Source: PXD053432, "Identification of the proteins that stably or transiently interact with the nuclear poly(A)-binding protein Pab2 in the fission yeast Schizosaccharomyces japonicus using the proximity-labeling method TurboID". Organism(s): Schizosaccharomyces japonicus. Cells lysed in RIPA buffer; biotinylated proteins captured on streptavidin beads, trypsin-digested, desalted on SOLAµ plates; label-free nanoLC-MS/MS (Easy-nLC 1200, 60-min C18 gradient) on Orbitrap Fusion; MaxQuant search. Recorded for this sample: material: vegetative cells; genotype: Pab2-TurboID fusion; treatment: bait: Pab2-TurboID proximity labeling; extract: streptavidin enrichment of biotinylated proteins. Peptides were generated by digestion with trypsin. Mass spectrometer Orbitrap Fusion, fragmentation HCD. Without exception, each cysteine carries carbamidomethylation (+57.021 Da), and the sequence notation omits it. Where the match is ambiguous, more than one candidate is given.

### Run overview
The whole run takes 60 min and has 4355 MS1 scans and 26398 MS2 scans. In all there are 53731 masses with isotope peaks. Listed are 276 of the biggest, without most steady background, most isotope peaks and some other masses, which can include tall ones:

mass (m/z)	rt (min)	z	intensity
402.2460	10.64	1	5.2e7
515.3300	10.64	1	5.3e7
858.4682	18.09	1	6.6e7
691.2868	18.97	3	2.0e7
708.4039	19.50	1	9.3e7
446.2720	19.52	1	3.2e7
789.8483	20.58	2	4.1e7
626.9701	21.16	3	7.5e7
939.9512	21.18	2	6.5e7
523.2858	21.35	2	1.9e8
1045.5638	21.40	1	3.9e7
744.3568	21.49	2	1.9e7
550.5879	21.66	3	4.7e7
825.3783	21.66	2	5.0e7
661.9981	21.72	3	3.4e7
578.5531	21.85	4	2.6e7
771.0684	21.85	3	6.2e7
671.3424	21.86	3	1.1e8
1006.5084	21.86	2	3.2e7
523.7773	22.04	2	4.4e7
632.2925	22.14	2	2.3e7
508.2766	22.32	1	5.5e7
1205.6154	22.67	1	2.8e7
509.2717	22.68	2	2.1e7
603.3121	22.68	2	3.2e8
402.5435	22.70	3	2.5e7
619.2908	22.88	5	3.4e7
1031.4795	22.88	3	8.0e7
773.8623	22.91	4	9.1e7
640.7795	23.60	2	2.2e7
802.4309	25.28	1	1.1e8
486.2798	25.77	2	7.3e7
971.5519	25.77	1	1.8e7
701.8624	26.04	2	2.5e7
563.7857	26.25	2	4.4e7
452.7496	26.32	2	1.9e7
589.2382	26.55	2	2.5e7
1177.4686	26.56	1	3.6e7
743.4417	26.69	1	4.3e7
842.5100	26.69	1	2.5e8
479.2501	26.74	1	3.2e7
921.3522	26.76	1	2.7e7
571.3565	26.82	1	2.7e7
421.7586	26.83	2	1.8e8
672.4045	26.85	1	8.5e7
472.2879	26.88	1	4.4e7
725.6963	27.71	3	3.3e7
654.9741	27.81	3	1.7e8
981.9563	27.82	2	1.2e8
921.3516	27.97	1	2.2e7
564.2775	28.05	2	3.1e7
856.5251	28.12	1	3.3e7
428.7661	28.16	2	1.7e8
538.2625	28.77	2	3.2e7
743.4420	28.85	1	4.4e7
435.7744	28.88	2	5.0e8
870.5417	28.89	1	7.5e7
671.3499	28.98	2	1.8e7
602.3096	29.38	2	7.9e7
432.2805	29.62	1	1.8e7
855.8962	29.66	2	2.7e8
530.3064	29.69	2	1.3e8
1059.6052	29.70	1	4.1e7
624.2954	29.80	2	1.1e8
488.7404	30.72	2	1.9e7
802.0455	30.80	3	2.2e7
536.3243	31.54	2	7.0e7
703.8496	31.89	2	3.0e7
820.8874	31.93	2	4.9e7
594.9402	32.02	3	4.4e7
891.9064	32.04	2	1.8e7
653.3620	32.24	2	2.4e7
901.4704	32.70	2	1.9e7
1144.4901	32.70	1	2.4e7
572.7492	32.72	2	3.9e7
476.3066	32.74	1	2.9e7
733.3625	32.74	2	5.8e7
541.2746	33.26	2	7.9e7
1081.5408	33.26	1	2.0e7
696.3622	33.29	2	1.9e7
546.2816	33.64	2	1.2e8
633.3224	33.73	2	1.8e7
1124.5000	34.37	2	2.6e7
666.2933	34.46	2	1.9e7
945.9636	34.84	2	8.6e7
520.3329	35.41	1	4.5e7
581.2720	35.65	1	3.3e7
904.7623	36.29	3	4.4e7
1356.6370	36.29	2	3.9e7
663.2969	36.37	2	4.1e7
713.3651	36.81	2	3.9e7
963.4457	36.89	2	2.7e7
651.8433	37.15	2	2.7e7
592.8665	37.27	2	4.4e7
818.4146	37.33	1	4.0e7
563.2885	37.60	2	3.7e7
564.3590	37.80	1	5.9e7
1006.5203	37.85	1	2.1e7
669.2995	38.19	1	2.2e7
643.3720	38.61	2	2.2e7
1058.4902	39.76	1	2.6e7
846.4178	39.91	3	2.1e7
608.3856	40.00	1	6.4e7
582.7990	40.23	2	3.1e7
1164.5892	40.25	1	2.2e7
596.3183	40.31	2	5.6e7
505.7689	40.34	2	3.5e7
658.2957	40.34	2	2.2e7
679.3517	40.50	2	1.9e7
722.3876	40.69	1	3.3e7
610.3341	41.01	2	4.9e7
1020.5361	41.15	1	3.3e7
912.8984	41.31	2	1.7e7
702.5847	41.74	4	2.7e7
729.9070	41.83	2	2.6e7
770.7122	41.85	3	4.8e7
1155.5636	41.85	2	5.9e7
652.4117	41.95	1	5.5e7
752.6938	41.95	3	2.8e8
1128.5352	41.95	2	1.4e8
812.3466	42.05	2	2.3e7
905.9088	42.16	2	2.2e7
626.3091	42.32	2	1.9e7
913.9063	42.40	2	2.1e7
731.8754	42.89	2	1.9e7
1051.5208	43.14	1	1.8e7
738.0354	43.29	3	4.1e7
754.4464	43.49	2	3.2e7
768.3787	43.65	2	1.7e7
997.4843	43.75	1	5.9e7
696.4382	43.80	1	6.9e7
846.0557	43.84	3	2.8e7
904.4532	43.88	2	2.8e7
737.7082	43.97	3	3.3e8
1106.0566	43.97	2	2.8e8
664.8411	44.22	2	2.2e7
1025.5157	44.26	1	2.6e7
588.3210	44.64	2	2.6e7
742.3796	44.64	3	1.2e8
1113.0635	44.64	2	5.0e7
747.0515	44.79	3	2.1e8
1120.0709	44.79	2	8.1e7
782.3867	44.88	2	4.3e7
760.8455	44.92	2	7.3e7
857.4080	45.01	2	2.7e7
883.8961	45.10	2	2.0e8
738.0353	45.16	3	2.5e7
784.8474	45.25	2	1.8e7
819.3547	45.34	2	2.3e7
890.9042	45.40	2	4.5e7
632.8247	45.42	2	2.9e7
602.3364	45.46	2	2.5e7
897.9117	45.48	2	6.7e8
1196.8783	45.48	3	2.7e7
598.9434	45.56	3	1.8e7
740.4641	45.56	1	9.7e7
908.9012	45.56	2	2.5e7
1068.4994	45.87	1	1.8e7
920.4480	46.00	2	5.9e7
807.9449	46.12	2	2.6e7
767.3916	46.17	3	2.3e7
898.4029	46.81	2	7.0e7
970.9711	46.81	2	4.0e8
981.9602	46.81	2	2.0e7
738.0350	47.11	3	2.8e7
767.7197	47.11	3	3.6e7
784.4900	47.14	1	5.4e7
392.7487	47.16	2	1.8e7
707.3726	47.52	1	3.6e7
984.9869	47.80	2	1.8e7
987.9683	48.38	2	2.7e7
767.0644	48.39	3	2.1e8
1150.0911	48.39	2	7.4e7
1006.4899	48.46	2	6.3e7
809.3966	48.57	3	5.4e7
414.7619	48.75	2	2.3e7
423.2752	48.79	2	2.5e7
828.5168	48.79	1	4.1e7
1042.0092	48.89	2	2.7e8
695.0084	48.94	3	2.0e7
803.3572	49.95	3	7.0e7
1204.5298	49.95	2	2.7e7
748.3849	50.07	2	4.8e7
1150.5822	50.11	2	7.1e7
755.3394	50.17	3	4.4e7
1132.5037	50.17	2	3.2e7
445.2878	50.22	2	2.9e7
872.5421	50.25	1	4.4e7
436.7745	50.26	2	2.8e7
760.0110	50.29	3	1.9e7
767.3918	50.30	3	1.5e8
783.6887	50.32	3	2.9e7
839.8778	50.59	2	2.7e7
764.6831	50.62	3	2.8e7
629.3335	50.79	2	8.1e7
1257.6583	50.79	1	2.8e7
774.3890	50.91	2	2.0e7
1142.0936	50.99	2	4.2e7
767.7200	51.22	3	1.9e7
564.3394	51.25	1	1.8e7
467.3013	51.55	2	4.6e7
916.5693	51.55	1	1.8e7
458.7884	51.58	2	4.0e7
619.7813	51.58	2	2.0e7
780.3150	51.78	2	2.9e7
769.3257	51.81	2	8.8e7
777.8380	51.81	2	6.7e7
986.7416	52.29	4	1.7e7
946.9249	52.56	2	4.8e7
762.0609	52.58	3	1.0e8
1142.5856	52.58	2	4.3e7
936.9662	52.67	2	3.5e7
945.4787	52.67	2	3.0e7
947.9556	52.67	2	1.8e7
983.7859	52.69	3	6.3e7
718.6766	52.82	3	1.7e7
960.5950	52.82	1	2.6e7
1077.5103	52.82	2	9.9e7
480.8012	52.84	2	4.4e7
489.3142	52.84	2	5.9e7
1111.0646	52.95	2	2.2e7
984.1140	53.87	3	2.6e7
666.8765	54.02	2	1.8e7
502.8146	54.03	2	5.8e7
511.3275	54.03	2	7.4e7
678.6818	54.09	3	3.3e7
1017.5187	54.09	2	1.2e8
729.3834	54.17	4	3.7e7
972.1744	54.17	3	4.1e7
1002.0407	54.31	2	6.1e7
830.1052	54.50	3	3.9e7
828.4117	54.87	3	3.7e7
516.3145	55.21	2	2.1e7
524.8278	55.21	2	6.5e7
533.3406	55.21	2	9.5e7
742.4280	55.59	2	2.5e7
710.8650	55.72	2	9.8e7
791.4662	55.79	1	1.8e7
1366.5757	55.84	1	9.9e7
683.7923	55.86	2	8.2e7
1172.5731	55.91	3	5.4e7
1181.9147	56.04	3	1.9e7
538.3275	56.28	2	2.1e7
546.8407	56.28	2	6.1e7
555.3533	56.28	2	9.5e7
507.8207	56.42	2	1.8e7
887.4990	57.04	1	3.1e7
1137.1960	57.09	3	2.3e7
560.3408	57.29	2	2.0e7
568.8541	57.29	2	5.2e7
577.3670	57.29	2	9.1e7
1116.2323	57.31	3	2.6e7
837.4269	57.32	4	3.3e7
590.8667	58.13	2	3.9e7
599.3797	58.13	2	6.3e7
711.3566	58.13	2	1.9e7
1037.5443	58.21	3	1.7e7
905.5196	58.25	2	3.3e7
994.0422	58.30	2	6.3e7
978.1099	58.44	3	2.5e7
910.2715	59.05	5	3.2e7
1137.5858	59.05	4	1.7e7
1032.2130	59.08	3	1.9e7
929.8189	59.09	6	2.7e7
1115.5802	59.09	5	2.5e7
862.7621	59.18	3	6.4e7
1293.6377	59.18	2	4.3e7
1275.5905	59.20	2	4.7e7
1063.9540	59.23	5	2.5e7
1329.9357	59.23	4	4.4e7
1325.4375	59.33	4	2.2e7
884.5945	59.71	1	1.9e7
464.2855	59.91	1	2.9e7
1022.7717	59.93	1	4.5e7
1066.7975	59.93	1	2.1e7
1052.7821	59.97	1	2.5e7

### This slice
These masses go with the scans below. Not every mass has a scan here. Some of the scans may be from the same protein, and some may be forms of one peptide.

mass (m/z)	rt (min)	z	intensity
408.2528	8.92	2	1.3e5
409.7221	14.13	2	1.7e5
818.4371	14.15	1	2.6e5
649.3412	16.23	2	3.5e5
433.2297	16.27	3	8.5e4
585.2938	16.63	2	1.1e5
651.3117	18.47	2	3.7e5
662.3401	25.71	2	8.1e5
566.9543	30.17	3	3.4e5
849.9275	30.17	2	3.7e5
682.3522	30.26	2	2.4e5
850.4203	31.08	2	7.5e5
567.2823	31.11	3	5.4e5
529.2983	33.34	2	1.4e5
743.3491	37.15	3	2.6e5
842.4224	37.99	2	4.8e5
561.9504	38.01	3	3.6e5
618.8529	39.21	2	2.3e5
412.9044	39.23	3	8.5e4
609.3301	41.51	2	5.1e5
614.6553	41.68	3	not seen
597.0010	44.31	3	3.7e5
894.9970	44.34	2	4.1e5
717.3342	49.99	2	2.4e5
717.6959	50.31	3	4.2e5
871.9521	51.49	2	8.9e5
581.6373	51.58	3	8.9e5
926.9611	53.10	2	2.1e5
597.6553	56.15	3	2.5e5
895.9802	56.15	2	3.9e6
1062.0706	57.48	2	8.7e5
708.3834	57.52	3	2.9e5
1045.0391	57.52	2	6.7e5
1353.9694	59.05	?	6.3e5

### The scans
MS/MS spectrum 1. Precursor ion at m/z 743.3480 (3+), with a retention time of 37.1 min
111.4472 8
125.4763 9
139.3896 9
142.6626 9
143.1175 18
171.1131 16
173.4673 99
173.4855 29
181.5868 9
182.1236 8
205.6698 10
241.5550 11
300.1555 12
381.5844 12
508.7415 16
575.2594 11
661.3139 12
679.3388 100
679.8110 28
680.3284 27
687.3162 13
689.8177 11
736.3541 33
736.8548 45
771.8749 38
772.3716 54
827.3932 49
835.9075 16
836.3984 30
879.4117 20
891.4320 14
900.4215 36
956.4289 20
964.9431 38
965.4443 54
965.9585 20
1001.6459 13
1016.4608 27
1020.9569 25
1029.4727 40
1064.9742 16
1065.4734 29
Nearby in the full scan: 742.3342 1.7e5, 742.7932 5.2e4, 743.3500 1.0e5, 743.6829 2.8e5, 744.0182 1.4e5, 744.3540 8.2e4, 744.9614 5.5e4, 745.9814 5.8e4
Annotated peaks: 879.4117 y9, 1016.4608 y10 +H, 508.7415 y10^2, 679.8110 y13^2 +DNL, 736.3541 y14^2 +L, 771.8749 y15^2 +A, 835.9075 y16^2 +Q, 900.4215 y17^2 +E, 964.9431 y18^2 +E, 1029.4727 y19^2 +E, 1064.9742 y20^2 +A, 171.1131 b2 +VA, 300.1555 b3 +E, 827.3932 y16-NH3^2, 891.4320 y17-H2O^2, 956.4289 y18-NH3^2, 1020.9569 y19-NH3^2, 143.1175 a2, 736.8548 y14^2 iso1, 772.3716 y15^2 iso1, 965.4443 y18^2 iso1, 1065.4734 y20^2 iso1
Peptide call: VAEEEQALDNLHSATDAASEK (0.75) or other (0.25)

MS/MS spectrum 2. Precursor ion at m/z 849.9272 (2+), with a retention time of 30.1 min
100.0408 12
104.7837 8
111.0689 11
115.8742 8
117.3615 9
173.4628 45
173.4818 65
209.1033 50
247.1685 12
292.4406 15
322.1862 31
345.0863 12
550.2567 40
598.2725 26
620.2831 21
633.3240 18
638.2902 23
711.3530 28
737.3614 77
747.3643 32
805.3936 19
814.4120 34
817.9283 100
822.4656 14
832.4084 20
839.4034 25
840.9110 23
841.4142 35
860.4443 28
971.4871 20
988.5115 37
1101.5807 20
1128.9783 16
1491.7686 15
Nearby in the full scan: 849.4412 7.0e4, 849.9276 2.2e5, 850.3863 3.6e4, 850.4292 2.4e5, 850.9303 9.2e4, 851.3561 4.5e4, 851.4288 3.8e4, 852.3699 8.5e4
Annotated peaks: 633.3240 y7, 747.3643 y8 +N, 860.4443 y9 +I, 988.5115 y10 +Q, 1101.5807 y11 +I, 814.4120 y15^2, 209.1033 b2 +AH, 322.1862 b3 +L, 598.2725 b5 +M[+15.9949]E, 711.3530 b6 +I, 839.4034 b7 +Q, 971.4871 y10-NH3, 737.3614 y14-NH3^2, 805.3936 y15-H2O^2, 817.9283 prec-CH4SO^2, 840.9110 prec-H2O^2, 841.4142 prec-NH3^2
Peptide call: AHLM[+15.9949]EIQINGGSVADK (0.99)

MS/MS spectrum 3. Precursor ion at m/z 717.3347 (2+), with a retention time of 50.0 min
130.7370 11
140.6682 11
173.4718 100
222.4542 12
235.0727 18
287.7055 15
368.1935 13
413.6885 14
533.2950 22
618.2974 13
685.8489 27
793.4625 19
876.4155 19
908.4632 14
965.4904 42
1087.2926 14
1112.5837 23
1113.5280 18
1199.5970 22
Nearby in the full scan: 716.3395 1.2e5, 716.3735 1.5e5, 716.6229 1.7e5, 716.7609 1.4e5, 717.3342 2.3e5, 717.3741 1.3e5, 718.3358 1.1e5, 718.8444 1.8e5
Annotated peaks: 533.2950 y5, 908.4632 y8 +DFI, 965.4904 y9 +G, 1112.5837 y10 +F, 1199.5970 y11 +S, 235.0727 b2 +M[+15.9949]S
Peptide call: M[+15.9949]SSFGDFIALSDK (0.90)

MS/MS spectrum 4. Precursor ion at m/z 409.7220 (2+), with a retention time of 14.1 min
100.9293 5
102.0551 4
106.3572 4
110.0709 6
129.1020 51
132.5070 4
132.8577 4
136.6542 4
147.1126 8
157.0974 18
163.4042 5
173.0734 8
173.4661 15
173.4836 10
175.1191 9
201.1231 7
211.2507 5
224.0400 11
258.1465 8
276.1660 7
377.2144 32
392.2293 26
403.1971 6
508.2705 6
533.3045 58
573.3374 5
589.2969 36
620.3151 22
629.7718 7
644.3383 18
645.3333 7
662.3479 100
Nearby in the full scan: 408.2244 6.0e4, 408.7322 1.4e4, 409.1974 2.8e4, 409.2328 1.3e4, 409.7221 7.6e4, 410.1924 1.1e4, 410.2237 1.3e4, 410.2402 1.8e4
Annotated peaks: 175.1191 y1 +R, 276.1660 y2 +T, 377.2144 y3 +T, 533.3045 y5 +GV, 662.3479 y6 +E, 157.0974 b2 +GV, 644.3383 y6-H2O, 129.1020 a2, 258.1465 a3, 201.1231 int(VT), 102.0551 E immonium
Peptide call: GVEGVTTR (0.99)

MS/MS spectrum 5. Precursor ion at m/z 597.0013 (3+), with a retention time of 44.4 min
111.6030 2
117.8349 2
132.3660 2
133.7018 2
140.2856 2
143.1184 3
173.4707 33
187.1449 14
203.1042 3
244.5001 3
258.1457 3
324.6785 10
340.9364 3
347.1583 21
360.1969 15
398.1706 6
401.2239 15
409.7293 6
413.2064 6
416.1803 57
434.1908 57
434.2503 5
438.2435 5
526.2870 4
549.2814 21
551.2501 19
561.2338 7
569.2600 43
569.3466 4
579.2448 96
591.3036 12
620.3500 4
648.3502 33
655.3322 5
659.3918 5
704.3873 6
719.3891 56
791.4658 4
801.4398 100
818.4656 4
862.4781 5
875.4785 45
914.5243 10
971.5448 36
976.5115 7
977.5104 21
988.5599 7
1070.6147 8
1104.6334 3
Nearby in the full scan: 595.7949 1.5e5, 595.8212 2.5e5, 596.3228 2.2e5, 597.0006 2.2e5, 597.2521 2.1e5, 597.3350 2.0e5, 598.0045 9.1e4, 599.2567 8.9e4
Annotated peaks: 591.3036 y5, 704.3873 y6 +L, 801.4398 y7 +P, 401.2239 y7^2, 914.5243 y8 +L, 971.5448 y9 +G, 1070.6147 y10 +V, 549.2814 b6, 648.3502 b7 +V, 324.6785 b7^2, 719.3891 b8 +A, 360.1969 b8^2, 409.7293 b9^2 +V, 875.4785 b10 +G, 438.2435 b10^2, 988.5599 b11 +L, 258.1457 y2-H2O, 413.2064 int(PLSD), 526.2870 int(PLSDI), 655.3322 int(PLSDIE)
Peptide call: HVSPAGVAVGLPLSDIEK (0.90)

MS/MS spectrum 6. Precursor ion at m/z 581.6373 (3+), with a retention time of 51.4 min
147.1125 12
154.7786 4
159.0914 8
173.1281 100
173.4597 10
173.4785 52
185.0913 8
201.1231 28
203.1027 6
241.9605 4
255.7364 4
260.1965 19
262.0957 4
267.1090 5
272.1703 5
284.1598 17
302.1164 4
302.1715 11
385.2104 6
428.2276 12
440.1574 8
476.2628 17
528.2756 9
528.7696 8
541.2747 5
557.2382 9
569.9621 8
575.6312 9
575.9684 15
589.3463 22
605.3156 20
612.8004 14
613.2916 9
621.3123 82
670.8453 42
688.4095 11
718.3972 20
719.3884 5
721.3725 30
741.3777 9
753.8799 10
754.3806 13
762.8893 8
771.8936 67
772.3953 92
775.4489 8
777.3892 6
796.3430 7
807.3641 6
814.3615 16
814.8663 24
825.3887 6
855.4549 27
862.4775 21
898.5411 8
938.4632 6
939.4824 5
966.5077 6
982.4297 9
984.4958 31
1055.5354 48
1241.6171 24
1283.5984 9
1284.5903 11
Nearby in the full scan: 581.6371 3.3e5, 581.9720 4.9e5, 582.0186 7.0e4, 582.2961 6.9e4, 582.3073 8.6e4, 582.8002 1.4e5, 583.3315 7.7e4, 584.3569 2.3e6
Annotated peaks: 147.1125 y1 +K, 260.1965 y2 +I, 605.3156 y5 +SEE, 718.3972 y6 +L, 855.4549 y7 +H, 428.2276 y7^2, 984.4958 y8 +E, 1055.5354 y9 +A, 528.2756 y9^2, 1241.6171 y10 +W, 621.3123 y10^2, 670.8453 y11^2 +V, 721.3725 y12^2 +T, 771.8936 y13^2 +T, 201.1231 b2 +SL, 302.1715 b3 +T, 612.8004 y10-NH3^2, 762.8893 y13-H2O^2, 284.1598 b3-H2O, 385.2104 b4-H2O, 173.1281 a2, 575.6312 prec-H2O^3, 185.0913 int(TT-H2O), 203.1027 int(TT), 267.1090 int(EH), 159.0914 W immonium, 575.9684 prec-H2O^3 iso1, 772.3953 y13^2 iso1
Peptide call: SLTTVWAEHLSEEIK (0.99)

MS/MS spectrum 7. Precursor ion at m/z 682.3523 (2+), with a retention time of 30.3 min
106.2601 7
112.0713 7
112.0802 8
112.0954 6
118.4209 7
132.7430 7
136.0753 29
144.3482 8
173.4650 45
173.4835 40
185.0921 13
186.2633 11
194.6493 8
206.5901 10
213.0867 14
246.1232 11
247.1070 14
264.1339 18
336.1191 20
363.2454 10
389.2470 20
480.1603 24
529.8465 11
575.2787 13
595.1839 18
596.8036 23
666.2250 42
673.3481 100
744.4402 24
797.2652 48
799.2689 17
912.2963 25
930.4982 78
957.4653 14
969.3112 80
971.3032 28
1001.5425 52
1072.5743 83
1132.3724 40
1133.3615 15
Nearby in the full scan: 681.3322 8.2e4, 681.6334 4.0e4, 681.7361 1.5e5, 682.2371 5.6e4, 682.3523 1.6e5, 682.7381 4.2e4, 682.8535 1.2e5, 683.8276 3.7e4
Annotated peaks: 389.2470 y3 +TLR, 744.4402 y6 +NQL, 930.4982 y8 +GE, 1001.5425 y9 +A, 1072.5743 y10 +A, 264.1339 a2, 673.3481 prec-H2O^2, 136.0753 Y immonium
Peptide call: QYAAGENQLTLR (0.90)

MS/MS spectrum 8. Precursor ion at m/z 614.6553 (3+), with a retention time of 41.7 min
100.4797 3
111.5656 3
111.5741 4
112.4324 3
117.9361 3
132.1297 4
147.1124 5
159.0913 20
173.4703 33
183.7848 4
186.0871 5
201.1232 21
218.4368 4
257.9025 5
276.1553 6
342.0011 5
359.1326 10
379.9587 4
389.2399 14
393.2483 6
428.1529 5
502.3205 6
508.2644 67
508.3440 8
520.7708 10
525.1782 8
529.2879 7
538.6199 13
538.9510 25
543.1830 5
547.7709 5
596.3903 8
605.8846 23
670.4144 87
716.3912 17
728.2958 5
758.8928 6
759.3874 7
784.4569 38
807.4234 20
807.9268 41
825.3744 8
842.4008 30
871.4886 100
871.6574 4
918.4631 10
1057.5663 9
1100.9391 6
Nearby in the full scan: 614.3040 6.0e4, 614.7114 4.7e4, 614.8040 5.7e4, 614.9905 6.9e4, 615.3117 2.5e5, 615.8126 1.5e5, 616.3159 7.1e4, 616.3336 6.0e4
Annotated peaks: 147.1124 y1 +K, 276.1553 y2 +E, 389.2399 y3 +I, 716.3912 y6 +AQQ, 758.8928 y13^2, 807.4234 y14^2 +P, 538.6199 y14^3, 201.1232 a2, 538.9510 y14^3 iso1, 759.3874 y13^2 iso1
Peptide call: DIPSDEKDLLAQQIEK (0.90)

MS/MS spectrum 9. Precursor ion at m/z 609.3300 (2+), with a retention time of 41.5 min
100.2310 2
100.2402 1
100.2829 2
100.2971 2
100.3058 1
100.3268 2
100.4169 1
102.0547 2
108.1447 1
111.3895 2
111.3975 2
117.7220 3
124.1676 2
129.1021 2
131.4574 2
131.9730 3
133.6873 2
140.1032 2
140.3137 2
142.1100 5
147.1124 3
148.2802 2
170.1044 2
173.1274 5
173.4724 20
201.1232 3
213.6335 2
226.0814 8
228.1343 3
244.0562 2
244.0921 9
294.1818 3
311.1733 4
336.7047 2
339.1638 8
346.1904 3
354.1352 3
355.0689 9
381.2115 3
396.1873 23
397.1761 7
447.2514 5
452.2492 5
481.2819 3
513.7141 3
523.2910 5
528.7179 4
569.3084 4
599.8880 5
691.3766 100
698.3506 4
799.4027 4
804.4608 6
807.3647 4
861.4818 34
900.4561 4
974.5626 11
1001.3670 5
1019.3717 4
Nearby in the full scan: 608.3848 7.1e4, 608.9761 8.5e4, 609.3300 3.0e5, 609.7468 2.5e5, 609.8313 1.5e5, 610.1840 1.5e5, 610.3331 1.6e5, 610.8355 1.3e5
Annotated peaks: 147.1124 y1 +K, 294.1818 y2 +F, 381.2115 y3 +S, 452.2492 y4 +A, 523.2910 y5 +A, 691.3766 y7 +PA, 346.1904 y7^2, 804.4608 y8 +L, 861.4818 y9 +G, 974.5626 y10 +L, 244.0921 b2 +EN, 129.1021 y1-H2O, 226.0814 b2-H2O, 339.1638 b3-H2O, 396.1873 b4-H2O, 397.1761 b4-NH3, 102.0547 a1, 228.1343 int(NL), 311.1733 int(PAAA)
Peptide call: ENLGLPAAASFK (0.99)

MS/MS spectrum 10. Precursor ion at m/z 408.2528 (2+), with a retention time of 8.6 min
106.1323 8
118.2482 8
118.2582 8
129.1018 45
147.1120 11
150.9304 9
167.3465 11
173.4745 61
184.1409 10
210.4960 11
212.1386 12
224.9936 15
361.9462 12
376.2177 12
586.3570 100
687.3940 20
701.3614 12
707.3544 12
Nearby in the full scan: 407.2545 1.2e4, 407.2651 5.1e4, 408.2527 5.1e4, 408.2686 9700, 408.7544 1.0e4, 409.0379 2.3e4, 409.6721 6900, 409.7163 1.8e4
Annotated peaks: 147.1120 y1 +K, 376.2177 y3 +TQ, 586.3570 y5 +PL, 687.3940 y6 +T, 129.1018 y1-H2O, 212.1386 b2-H2O
Peptide call: KTPLTQK (0.98)

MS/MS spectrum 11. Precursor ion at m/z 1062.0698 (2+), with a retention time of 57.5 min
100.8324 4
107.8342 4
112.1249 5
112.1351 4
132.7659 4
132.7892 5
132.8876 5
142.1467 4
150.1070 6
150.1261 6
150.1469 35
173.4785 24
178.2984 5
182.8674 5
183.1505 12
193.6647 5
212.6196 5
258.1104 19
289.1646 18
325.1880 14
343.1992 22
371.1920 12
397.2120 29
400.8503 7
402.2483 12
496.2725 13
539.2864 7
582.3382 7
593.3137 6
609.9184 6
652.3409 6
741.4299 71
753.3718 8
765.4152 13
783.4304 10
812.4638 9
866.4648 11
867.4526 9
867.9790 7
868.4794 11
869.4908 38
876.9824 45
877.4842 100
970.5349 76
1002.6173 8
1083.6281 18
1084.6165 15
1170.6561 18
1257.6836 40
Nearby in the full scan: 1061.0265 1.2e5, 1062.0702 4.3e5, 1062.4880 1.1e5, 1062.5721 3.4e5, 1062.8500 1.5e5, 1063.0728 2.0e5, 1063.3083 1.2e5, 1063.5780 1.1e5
Annotated peaks: 289.1646 y3 +GGR, 402.2483 y4 +L, 741.4299 y7 +PEI, 812.4638 y8 +A, 869.4908 y9 +G, 970.5349 y10 +T, 1083.6281 y11 +I, 1170.6561 y12 +S, 1257.6836 y13 +S, 876.9824 y18^2, 258.1104 b3 +EAG, 371.1920 b4 +I, 866.4648 b9, 867.9790 y18-H2O^2, 868.4794 y18-NH3^2, 343.1992 a4, 397.2120 int(PIAD)
Peptide call: EAGIPIADVSSITGAPEILGGR (0.99)

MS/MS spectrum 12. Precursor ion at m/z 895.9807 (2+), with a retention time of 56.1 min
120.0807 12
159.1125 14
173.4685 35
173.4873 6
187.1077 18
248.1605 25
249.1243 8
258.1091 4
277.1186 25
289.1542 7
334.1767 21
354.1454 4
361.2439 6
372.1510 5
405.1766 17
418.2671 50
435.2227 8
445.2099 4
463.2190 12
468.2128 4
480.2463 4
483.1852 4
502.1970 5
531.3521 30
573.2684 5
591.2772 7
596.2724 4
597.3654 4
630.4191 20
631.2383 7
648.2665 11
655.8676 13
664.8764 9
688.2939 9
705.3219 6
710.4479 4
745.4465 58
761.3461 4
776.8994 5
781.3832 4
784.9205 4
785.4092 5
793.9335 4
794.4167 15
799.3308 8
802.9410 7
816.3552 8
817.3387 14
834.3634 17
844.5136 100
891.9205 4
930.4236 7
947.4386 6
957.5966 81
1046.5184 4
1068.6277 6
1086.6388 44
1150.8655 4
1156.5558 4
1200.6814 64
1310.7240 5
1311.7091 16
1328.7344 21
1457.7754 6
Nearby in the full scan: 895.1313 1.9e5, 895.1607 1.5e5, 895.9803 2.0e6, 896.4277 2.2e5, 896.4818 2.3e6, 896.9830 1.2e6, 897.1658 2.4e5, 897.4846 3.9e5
Annotated peaks: 248.1605 y2 +TK, 361.2439 y3 +I, 418.2671 y4 +G, 531.3521 y5 +I, 630.4191 y6 +V, 745.4465 y7 +D, 844.5136 y8 +V, 957.5966 y9 +I, 1086.6388 y10 +E, 1200.6814 y11 +N, 1328.7344 y12 +Q, 664.8764 y12^2, 1457.7754 y13 +E, 802.9410 y14^2 +F, 187.1077 b2 +SV, 334.1767 b3 +F, 463.2190 b4 +E, 591.2772 b5 +Q, 705.3219 b6 +N, 834.3634 b7 +E, 947.4386 b8 +I, 1046.5184 b9 +V, 1068.6277 y10-H2O, 1310.7240 y12-H2O, 1311.7091 y12-NH3, 655.8676 y12-H2O^2, 793.9335 y14-H2O^2, 794.4167 y14-NH3^2, 445.2099 b4-H2O, 573.2684 b5-H2O, 688.2939 b6-NH3, 816.3552 b7-H2O, 817.3387 b7-NH3, 930.4236 b8-NH3, 159.1125 a2, 435.2227 a4, 249.1243 int(FE-CO), 258.1091 int(EQ), 277.1186 int(FE), 372.1510 int(EQN), 405.1766 int(FEQ), 120.0807 F immonium
Peptide call: SVFEQNEIVDVIGITK (0.99)

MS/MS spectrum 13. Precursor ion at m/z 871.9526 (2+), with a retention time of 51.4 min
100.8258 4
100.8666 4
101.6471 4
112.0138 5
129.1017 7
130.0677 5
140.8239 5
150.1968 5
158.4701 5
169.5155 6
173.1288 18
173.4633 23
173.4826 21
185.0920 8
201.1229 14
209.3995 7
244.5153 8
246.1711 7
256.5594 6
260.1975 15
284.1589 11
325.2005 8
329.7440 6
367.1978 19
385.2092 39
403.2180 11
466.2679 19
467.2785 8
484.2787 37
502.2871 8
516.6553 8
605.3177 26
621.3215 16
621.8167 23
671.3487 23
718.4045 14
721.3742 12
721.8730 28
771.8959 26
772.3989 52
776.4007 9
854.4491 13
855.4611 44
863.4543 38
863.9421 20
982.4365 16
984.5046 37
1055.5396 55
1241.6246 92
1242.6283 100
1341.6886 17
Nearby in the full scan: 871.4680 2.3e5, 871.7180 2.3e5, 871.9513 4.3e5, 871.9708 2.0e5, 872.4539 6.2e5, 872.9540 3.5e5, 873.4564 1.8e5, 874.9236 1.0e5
The same neutral mass as scan 6, at another charge and at about the same time. Recurring here: scan 6's y6, y7, y8, y9, y10, y10^2, y12^2 and y13^2.
Annotated peaks: 260.1975 y2 +IK, 605.3177 y5 +SEE, 718.4045 y6 +L, 855.4611 y7 +H, 984.5046 y8 +E, 1055.5396 y9 +A, 1241.6246 y10 +W, 621.3215 y10^2, 721.3742 y12^2 +TV, 771.8959 y13^2 +T, 201.1229 b2 +SL, 403.2180 b4 +TT, 502.2871 b5 +V, 129.1017 y1-H2O, 284.1589 b3-H2O, 385.2092 b4-H2O, 484.2787 b5-H2O, 173.1288 a2, 863.4543 prec-NH3^2, 1242.6283 y10 iso1
Peptide call: SLTTVWAEHLSEEIK (0.99)

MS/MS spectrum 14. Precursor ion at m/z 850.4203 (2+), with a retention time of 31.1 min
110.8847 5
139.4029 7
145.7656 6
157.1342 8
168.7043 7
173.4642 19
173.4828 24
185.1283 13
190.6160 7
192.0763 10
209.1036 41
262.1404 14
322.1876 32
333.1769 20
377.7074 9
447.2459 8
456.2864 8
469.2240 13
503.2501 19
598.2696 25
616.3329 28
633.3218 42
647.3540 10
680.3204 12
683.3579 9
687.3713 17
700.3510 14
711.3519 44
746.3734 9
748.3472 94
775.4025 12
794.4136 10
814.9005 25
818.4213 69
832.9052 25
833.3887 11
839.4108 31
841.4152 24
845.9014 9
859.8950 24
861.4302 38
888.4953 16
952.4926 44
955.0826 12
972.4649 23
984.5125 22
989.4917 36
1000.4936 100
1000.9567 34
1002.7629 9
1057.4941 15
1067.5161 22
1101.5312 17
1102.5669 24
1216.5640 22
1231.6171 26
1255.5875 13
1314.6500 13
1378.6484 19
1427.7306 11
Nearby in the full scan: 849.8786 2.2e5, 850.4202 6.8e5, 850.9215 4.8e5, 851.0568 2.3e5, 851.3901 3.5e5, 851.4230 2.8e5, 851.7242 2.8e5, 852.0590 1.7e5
Against scan 2, the neutral mass is about 0.99 Da heavier. Recurring here: scan 2's b2, b3, b5, b6, b7 and y7. Moved by the same mass, divided by the ion's charge: scan 2's y8 to 748.3472, y9 to 861.4302, y10 to 989.4917, y11 to 1102.5669, y15^2 to 814.9005.
Annotated peaks: 262.1404 y2 +DK, 333.1769 y3 +A, 633.3218 y7, 748.3472 y8 +N[+0.9840], 861.4302 y9 +I, 989.4917 y10 +Q, 1102.5669 y11 +I, 1231.6171 y12 +E, 1378.6484 y13 +M[+15.9949], 746.3734 y14^2 +L, 814.9005 y15^2 +H, 209.1036 b2 +AH, 322.1876 b3 +L, 469.2240 b4 +M[+15.9949], 598.2696 b5 +E, 711.3519 b6 +I, 839.4108 b7 +Q, 952.4926 b8 +I, 1067.5161 b9 +N[+0.9840], 972.4649 y10-NH3, 1314.6500 y13-CH4SO, 1427.7306 y14-CH4SO, 647.3540 b6-CH4SO, 888.4953 b8-CH4SO, 683.3579 a6, 818.4213 prec-CH4SO^2, 841.4152 prec-H2O^2, 503.2501 int(LM[+15.9949]EI)
Peptide call: AHLM[+15.9949]EIQIN[+0.9840]GGSVADK (0.99)

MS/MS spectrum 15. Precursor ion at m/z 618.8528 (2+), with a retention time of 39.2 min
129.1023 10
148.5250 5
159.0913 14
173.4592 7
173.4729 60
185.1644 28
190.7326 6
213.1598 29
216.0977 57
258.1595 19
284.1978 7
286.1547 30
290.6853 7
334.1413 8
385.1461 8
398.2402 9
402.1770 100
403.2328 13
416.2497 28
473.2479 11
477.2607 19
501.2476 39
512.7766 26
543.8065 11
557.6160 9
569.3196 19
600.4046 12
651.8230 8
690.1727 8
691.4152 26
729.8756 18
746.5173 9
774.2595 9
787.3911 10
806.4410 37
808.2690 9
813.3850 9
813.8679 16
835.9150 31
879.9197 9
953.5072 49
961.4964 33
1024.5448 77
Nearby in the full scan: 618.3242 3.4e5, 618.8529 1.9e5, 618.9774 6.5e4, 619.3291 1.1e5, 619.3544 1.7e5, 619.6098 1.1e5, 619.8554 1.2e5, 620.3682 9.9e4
Annotated peaks: 416.2497 y4, 691.4152 y6 +FK, 806.4410 y7 +D, 953.5072 y8 +F, 477.2607 y8^2, 1024.5448 y9 +A, 512.7766 y9^2, 569.3196 y10^2 +L, 213.1598 b2 +VL, 284.1978 b3 +A, 129.1023 y1-H2O, 398.2402 y4-H2O, 185.1644 a2, 334.1413 int(AFD)
Peptide call: VLAFDFKPTAK (0.99)

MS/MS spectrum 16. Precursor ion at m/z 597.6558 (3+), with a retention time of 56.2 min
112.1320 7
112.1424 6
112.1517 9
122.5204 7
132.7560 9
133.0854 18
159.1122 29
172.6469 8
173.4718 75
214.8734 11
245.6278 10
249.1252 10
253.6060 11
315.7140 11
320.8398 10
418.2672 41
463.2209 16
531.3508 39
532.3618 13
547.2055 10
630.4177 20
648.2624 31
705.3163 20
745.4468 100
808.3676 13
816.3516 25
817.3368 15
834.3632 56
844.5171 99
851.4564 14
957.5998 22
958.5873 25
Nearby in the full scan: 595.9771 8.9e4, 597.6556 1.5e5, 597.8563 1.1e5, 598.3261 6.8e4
The same neutral mass as scan 12, in a different charge state and at about the same time. Recurring here: that scan's b6, b7, y4, y5, y6, y7, y8 and y9.
Annotated peaks: 418.2672 y4, 531.3508 y5 +I, 630.4177 y6 +V, 315.7140 y6^2, 745.4468 y7 +D, 844.5171 y8 +V, 957.5998 y9 +I, 463.2209 b4, 705.3163 b6 +QN, 834.3632 b7 +E, 816.3516 b7-H2O, 817.3368 b7-NH3, 159.1122 a2
Peptide call: SVFEQNEIVDVIGITK (0.99)

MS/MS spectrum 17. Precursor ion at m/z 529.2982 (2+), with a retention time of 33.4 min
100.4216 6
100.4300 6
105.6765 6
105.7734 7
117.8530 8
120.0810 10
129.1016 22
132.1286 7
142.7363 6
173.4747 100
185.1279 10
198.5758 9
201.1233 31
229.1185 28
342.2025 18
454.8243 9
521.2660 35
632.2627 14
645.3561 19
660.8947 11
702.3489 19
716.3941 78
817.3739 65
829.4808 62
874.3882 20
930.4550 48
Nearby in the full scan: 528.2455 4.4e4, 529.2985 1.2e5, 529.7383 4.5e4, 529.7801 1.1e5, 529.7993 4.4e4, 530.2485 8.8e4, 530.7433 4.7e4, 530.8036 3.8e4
Annotated peaks: 645.3561 y5, 716.3941 y6 +A, 829.4808 y7 +L, 229.1185 b2 +DL, 342.2025 b3 +L, 129.1016 y1-H2O, 201.1233 a2
Peptide call: DLLAQQIEK (0.80) or other (0.20)

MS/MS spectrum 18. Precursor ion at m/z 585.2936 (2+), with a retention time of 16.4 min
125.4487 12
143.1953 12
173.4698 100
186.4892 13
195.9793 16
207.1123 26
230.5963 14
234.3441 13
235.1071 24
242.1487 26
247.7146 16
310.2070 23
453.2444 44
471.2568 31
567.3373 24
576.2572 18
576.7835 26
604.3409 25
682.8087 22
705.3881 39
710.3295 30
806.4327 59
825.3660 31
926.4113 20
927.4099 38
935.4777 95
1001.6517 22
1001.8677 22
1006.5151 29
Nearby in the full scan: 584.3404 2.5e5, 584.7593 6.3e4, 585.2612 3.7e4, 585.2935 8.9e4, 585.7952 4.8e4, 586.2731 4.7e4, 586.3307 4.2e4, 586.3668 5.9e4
Annotated peaks: 604.3409 y5, 705.3881 y6 +T, 806.4327 y7 +T, 935.4777 y8 +E, 1006.5151 y9 +A, 235.1071 b2 +YA, 207.1123 a2, 576.7835 prec-NH3^2
Peptide call: YAETTQSITR (0.99)

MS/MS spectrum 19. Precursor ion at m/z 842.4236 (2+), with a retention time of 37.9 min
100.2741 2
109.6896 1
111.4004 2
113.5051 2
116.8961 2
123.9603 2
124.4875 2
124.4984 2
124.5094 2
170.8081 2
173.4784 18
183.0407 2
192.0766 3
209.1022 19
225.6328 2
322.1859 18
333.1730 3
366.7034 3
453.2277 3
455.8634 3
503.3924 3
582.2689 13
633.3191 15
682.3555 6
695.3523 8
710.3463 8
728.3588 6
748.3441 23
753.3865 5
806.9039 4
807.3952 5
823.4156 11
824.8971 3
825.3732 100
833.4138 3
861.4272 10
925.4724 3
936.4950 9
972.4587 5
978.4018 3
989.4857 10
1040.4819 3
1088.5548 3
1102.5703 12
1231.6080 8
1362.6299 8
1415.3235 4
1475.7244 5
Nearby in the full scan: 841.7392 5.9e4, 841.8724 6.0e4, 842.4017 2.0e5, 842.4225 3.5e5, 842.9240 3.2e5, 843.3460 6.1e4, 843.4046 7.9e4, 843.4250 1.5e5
Compared with scan 14, the neutral mass is about 15.99 Da lighter. The peaks in common include scan 14's b3, y3, y7, y8, y9, y10, y11 and y12. Shifted by that mass: scan 14's b4 to 453.2277, b5 to 582.2689, b6 to 695.3523, b7 to 823.4156, b8 to 936.4950.
Annotated peaks: 333.1730 y3 +ADK, 633.3191 y7, 748.3441 y8 +N[+0.9840], 861.4272 y9 +I, 989.4857 y10 +Q, 1102.5703 y11 +I, 1231.6080 y12 +E, 1475.7244 y14 +LM, 806.9039 y15^2 +H, 209.1022 b2 +AH, 322.1859 b3 +L, 453.2277 b4 +M, 582.2689 b5 +E, 695.3523 b6 +I, 823.4156 b7 +Q, 936.4950 b8 +I, 972.4587 y10-NH3, 833.4138 prec-H2O^2
Peptide call: AHLMEIQIN[+0.9840]GGSVADK (0.99)

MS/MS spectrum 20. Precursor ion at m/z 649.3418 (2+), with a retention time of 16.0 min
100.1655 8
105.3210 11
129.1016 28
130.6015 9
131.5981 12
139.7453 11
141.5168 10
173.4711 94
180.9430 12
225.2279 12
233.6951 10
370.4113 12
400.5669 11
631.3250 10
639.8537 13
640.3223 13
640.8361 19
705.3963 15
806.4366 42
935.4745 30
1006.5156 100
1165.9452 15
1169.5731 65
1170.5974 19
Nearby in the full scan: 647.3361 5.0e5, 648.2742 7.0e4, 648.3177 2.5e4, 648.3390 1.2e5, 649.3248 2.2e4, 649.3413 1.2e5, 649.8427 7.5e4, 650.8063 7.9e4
Compared with scan 18, the neutral mass is about 128.10 Da heavier. The peaks in common include scan 18's y6, y7, y8 and y9.
Annotated peaks: 705.3963 y6, 806.4366 y7 +T, 935.4745 y8 +E, 1006.5156 y9 +A, 1169.5731 y10 +Y, 640.8361 prec-NH3^2
Peptide call: KYAETTQSITR (0.99)

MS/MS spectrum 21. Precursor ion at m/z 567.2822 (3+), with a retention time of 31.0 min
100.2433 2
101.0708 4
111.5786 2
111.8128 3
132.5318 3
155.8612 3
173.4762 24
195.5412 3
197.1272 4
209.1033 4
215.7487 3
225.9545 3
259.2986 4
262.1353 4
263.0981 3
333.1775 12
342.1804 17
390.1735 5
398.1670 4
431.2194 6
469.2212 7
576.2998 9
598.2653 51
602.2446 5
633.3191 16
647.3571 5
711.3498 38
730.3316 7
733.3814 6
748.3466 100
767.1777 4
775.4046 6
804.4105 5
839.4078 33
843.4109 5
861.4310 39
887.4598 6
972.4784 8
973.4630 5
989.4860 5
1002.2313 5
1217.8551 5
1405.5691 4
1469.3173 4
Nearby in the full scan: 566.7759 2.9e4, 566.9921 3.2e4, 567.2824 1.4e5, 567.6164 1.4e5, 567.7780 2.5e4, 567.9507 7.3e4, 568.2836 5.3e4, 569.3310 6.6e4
The same neutral mass as scan 14, in a different charge state and at about the same time. The peaks in common include that scan's b5, b6, b7, y3, y7, y8, y9 and y10.
Annotated peaks: 333.1775 y3 +ADK, 576.2998 y6 +GSV, 633.3191 y7 +G, 748.3466 y8 +N[+0.9840], 861.4310 y9 +I, 431.2194 y9^2, 989.4860 y10 +Q, 209.1033 b2 +AH, 469.2212 b4 +LM[+15.9949], 598.2653 b5 +E, 711.3498 b6 +I, 839.4078 b7 +Q, 730.3316 y8-H2O, 775.4046 b7-CH4SO, 101.0708 Q immonium
Peptide call: AHLM[+15.9949]EIQIN[+0.9840]GGSVADK (0.99)

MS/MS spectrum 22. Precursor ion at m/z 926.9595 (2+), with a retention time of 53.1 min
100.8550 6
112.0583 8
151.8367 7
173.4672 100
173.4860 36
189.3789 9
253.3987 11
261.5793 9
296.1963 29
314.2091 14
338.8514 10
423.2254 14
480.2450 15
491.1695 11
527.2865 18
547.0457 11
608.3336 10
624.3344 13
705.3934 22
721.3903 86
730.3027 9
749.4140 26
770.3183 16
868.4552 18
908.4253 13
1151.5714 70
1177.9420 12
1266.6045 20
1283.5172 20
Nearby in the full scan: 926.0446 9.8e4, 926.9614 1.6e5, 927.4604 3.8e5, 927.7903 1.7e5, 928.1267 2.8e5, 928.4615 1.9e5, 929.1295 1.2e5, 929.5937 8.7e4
Annotated peaks: 608.3336 y5, 705.3934 y6 +P, 868.4552 y7 +Y, 1151.5714 y10 +PAD, 1266.6045 y11 +D, 314.2091 b3 +VTI, 296.1963 b3-H2O
Peptide call: VTILCDPADYPSFLNK (0.90)

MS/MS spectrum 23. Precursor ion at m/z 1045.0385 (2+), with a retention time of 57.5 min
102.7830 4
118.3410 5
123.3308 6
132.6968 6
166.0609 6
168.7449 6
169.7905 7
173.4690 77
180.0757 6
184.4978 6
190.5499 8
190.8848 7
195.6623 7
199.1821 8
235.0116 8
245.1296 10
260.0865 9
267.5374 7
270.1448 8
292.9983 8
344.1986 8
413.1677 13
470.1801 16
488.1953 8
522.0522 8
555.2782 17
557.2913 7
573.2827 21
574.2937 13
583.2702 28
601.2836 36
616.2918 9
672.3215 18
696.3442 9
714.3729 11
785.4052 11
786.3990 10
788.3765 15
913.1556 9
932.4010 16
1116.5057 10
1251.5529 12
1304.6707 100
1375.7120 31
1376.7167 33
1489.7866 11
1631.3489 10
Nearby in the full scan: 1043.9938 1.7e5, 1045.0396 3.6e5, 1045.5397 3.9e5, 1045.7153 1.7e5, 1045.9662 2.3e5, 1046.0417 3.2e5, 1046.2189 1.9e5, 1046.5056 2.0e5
Annotated peaks: 1304.6707 y12, 1375.7120 y13 +A, 488.1953 b5, 601.2836 b6 +I, 714.3729 b7 +I, 785.4052 b8 +A, 413.1677 b4-H2O, 583.2702 b6-H2O, 260.0865 int(SDG), 1376.7167 y13 iso1
Peptide call: EVSDGIIAPGYDEDALAILK (0.60) or other (0.40)

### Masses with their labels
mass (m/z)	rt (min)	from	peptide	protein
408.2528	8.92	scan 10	KTPLTQK	rpl302
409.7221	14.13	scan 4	GVEGVTTR	rpl302
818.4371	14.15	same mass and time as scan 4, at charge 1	GVEGVTTR	rpl302
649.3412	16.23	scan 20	KYAETTQSITR	rpl302
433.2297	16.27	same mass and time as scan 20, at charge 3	KYAETTQSITR	rpl302
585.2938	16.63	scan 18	YAETTQSITR	rpl302
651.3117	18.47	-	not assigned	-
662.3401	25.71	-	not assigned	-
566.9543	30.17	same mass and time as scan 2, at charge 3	AHLM[+15.9949]EIQINGGSVADK	rpl302
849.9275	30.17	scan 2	AHLM[+15.9949]EIQINGGSVADK	rpl302
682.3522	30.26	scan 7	QYAAGENQLTLR	ade10
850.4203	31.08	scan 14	AHLM[+15.9949]EIQIN[+0.9840]GGSVADK	rpl302
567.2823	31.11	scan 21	AHLM[+15.9949]EIQIN[+0.9840]GGSVADK	rpl302
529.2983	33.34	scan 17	DLLAQQIEK (uncertain)	ade10, if the peptide is right
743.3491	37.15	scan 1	VAEEEQALDNLHSATDAASEK (uncertain)	-
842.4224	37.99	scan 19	AHLMEIQIN[+0.9840]GGSVADK	rpl302
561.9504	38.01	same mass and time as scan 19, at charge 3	AHLMEIQIN[+0.9840]GGSVADK	rpl302
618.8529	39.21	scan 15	VLAFDFKPTAK	ade10
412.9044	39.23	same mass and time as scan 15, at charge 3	VLAFDFKPTAK	ade10
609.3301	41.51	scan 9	ENLGLPAAASFK	ade10
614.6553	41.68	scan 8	DIPSDEKDLLAQQIEK	ade10
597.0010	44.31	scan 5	HVSPAGVAVGLPLSDIEK	ade10
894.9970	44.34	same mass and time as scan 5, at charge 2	HVSPAGVAVGLPLSDIEK	ade10
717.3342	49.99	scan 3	M[+15.9949]SSFGDFIALSDK	ade10
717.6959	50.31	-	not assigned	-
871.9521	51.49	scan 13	SLTTVWAEHLSEEIK	rpl302
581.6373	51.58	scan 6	SLTTVWAEHLSEEIK	rpl302
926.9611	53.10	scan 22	VTILCDPADYPSFLNK	ade10
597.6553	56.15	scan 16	SVFEQNEIVDVIGITK	rpl302
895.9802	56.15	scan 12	SVFEQNEIVDVIGITK	rpl302
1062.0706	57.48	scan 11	EAGIPIADVSSITGAPEILGGR	ade10
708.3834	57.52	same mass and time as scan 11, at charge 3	EAGIPIADVSSITGAPEILGGR	ade10
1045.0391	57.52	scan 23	EVSDGIIAPGYDEDALAILK (uncertain)	ade10, if the peptide is right
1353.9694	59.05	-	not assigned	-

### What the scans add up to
- Scans 2, 4, 6, 10, 12, 13, 14, 16, 18, 19, 20 and 21: 7 peptides of SP-L1 (rpl302, B6K0Q3). These scans cover residues 101-115, 136-146, 168-174, 176-191, 207-222 and 225-232 of its 584 residues.
- Scans 3, 5, 7, 8, 9, 11, 15 and 22: 8 peptides of IMPcyclohydrolase/phosphoribosylaminoimidazoleca rboxamideformyltransferase (ade10, B6K7H0). These scans cover residues 39-60, 76-91, 138-153, 189-200, 248-277, 304-316 and 465-475 of its 585 residues. Scans 17 and 23 may belong here too.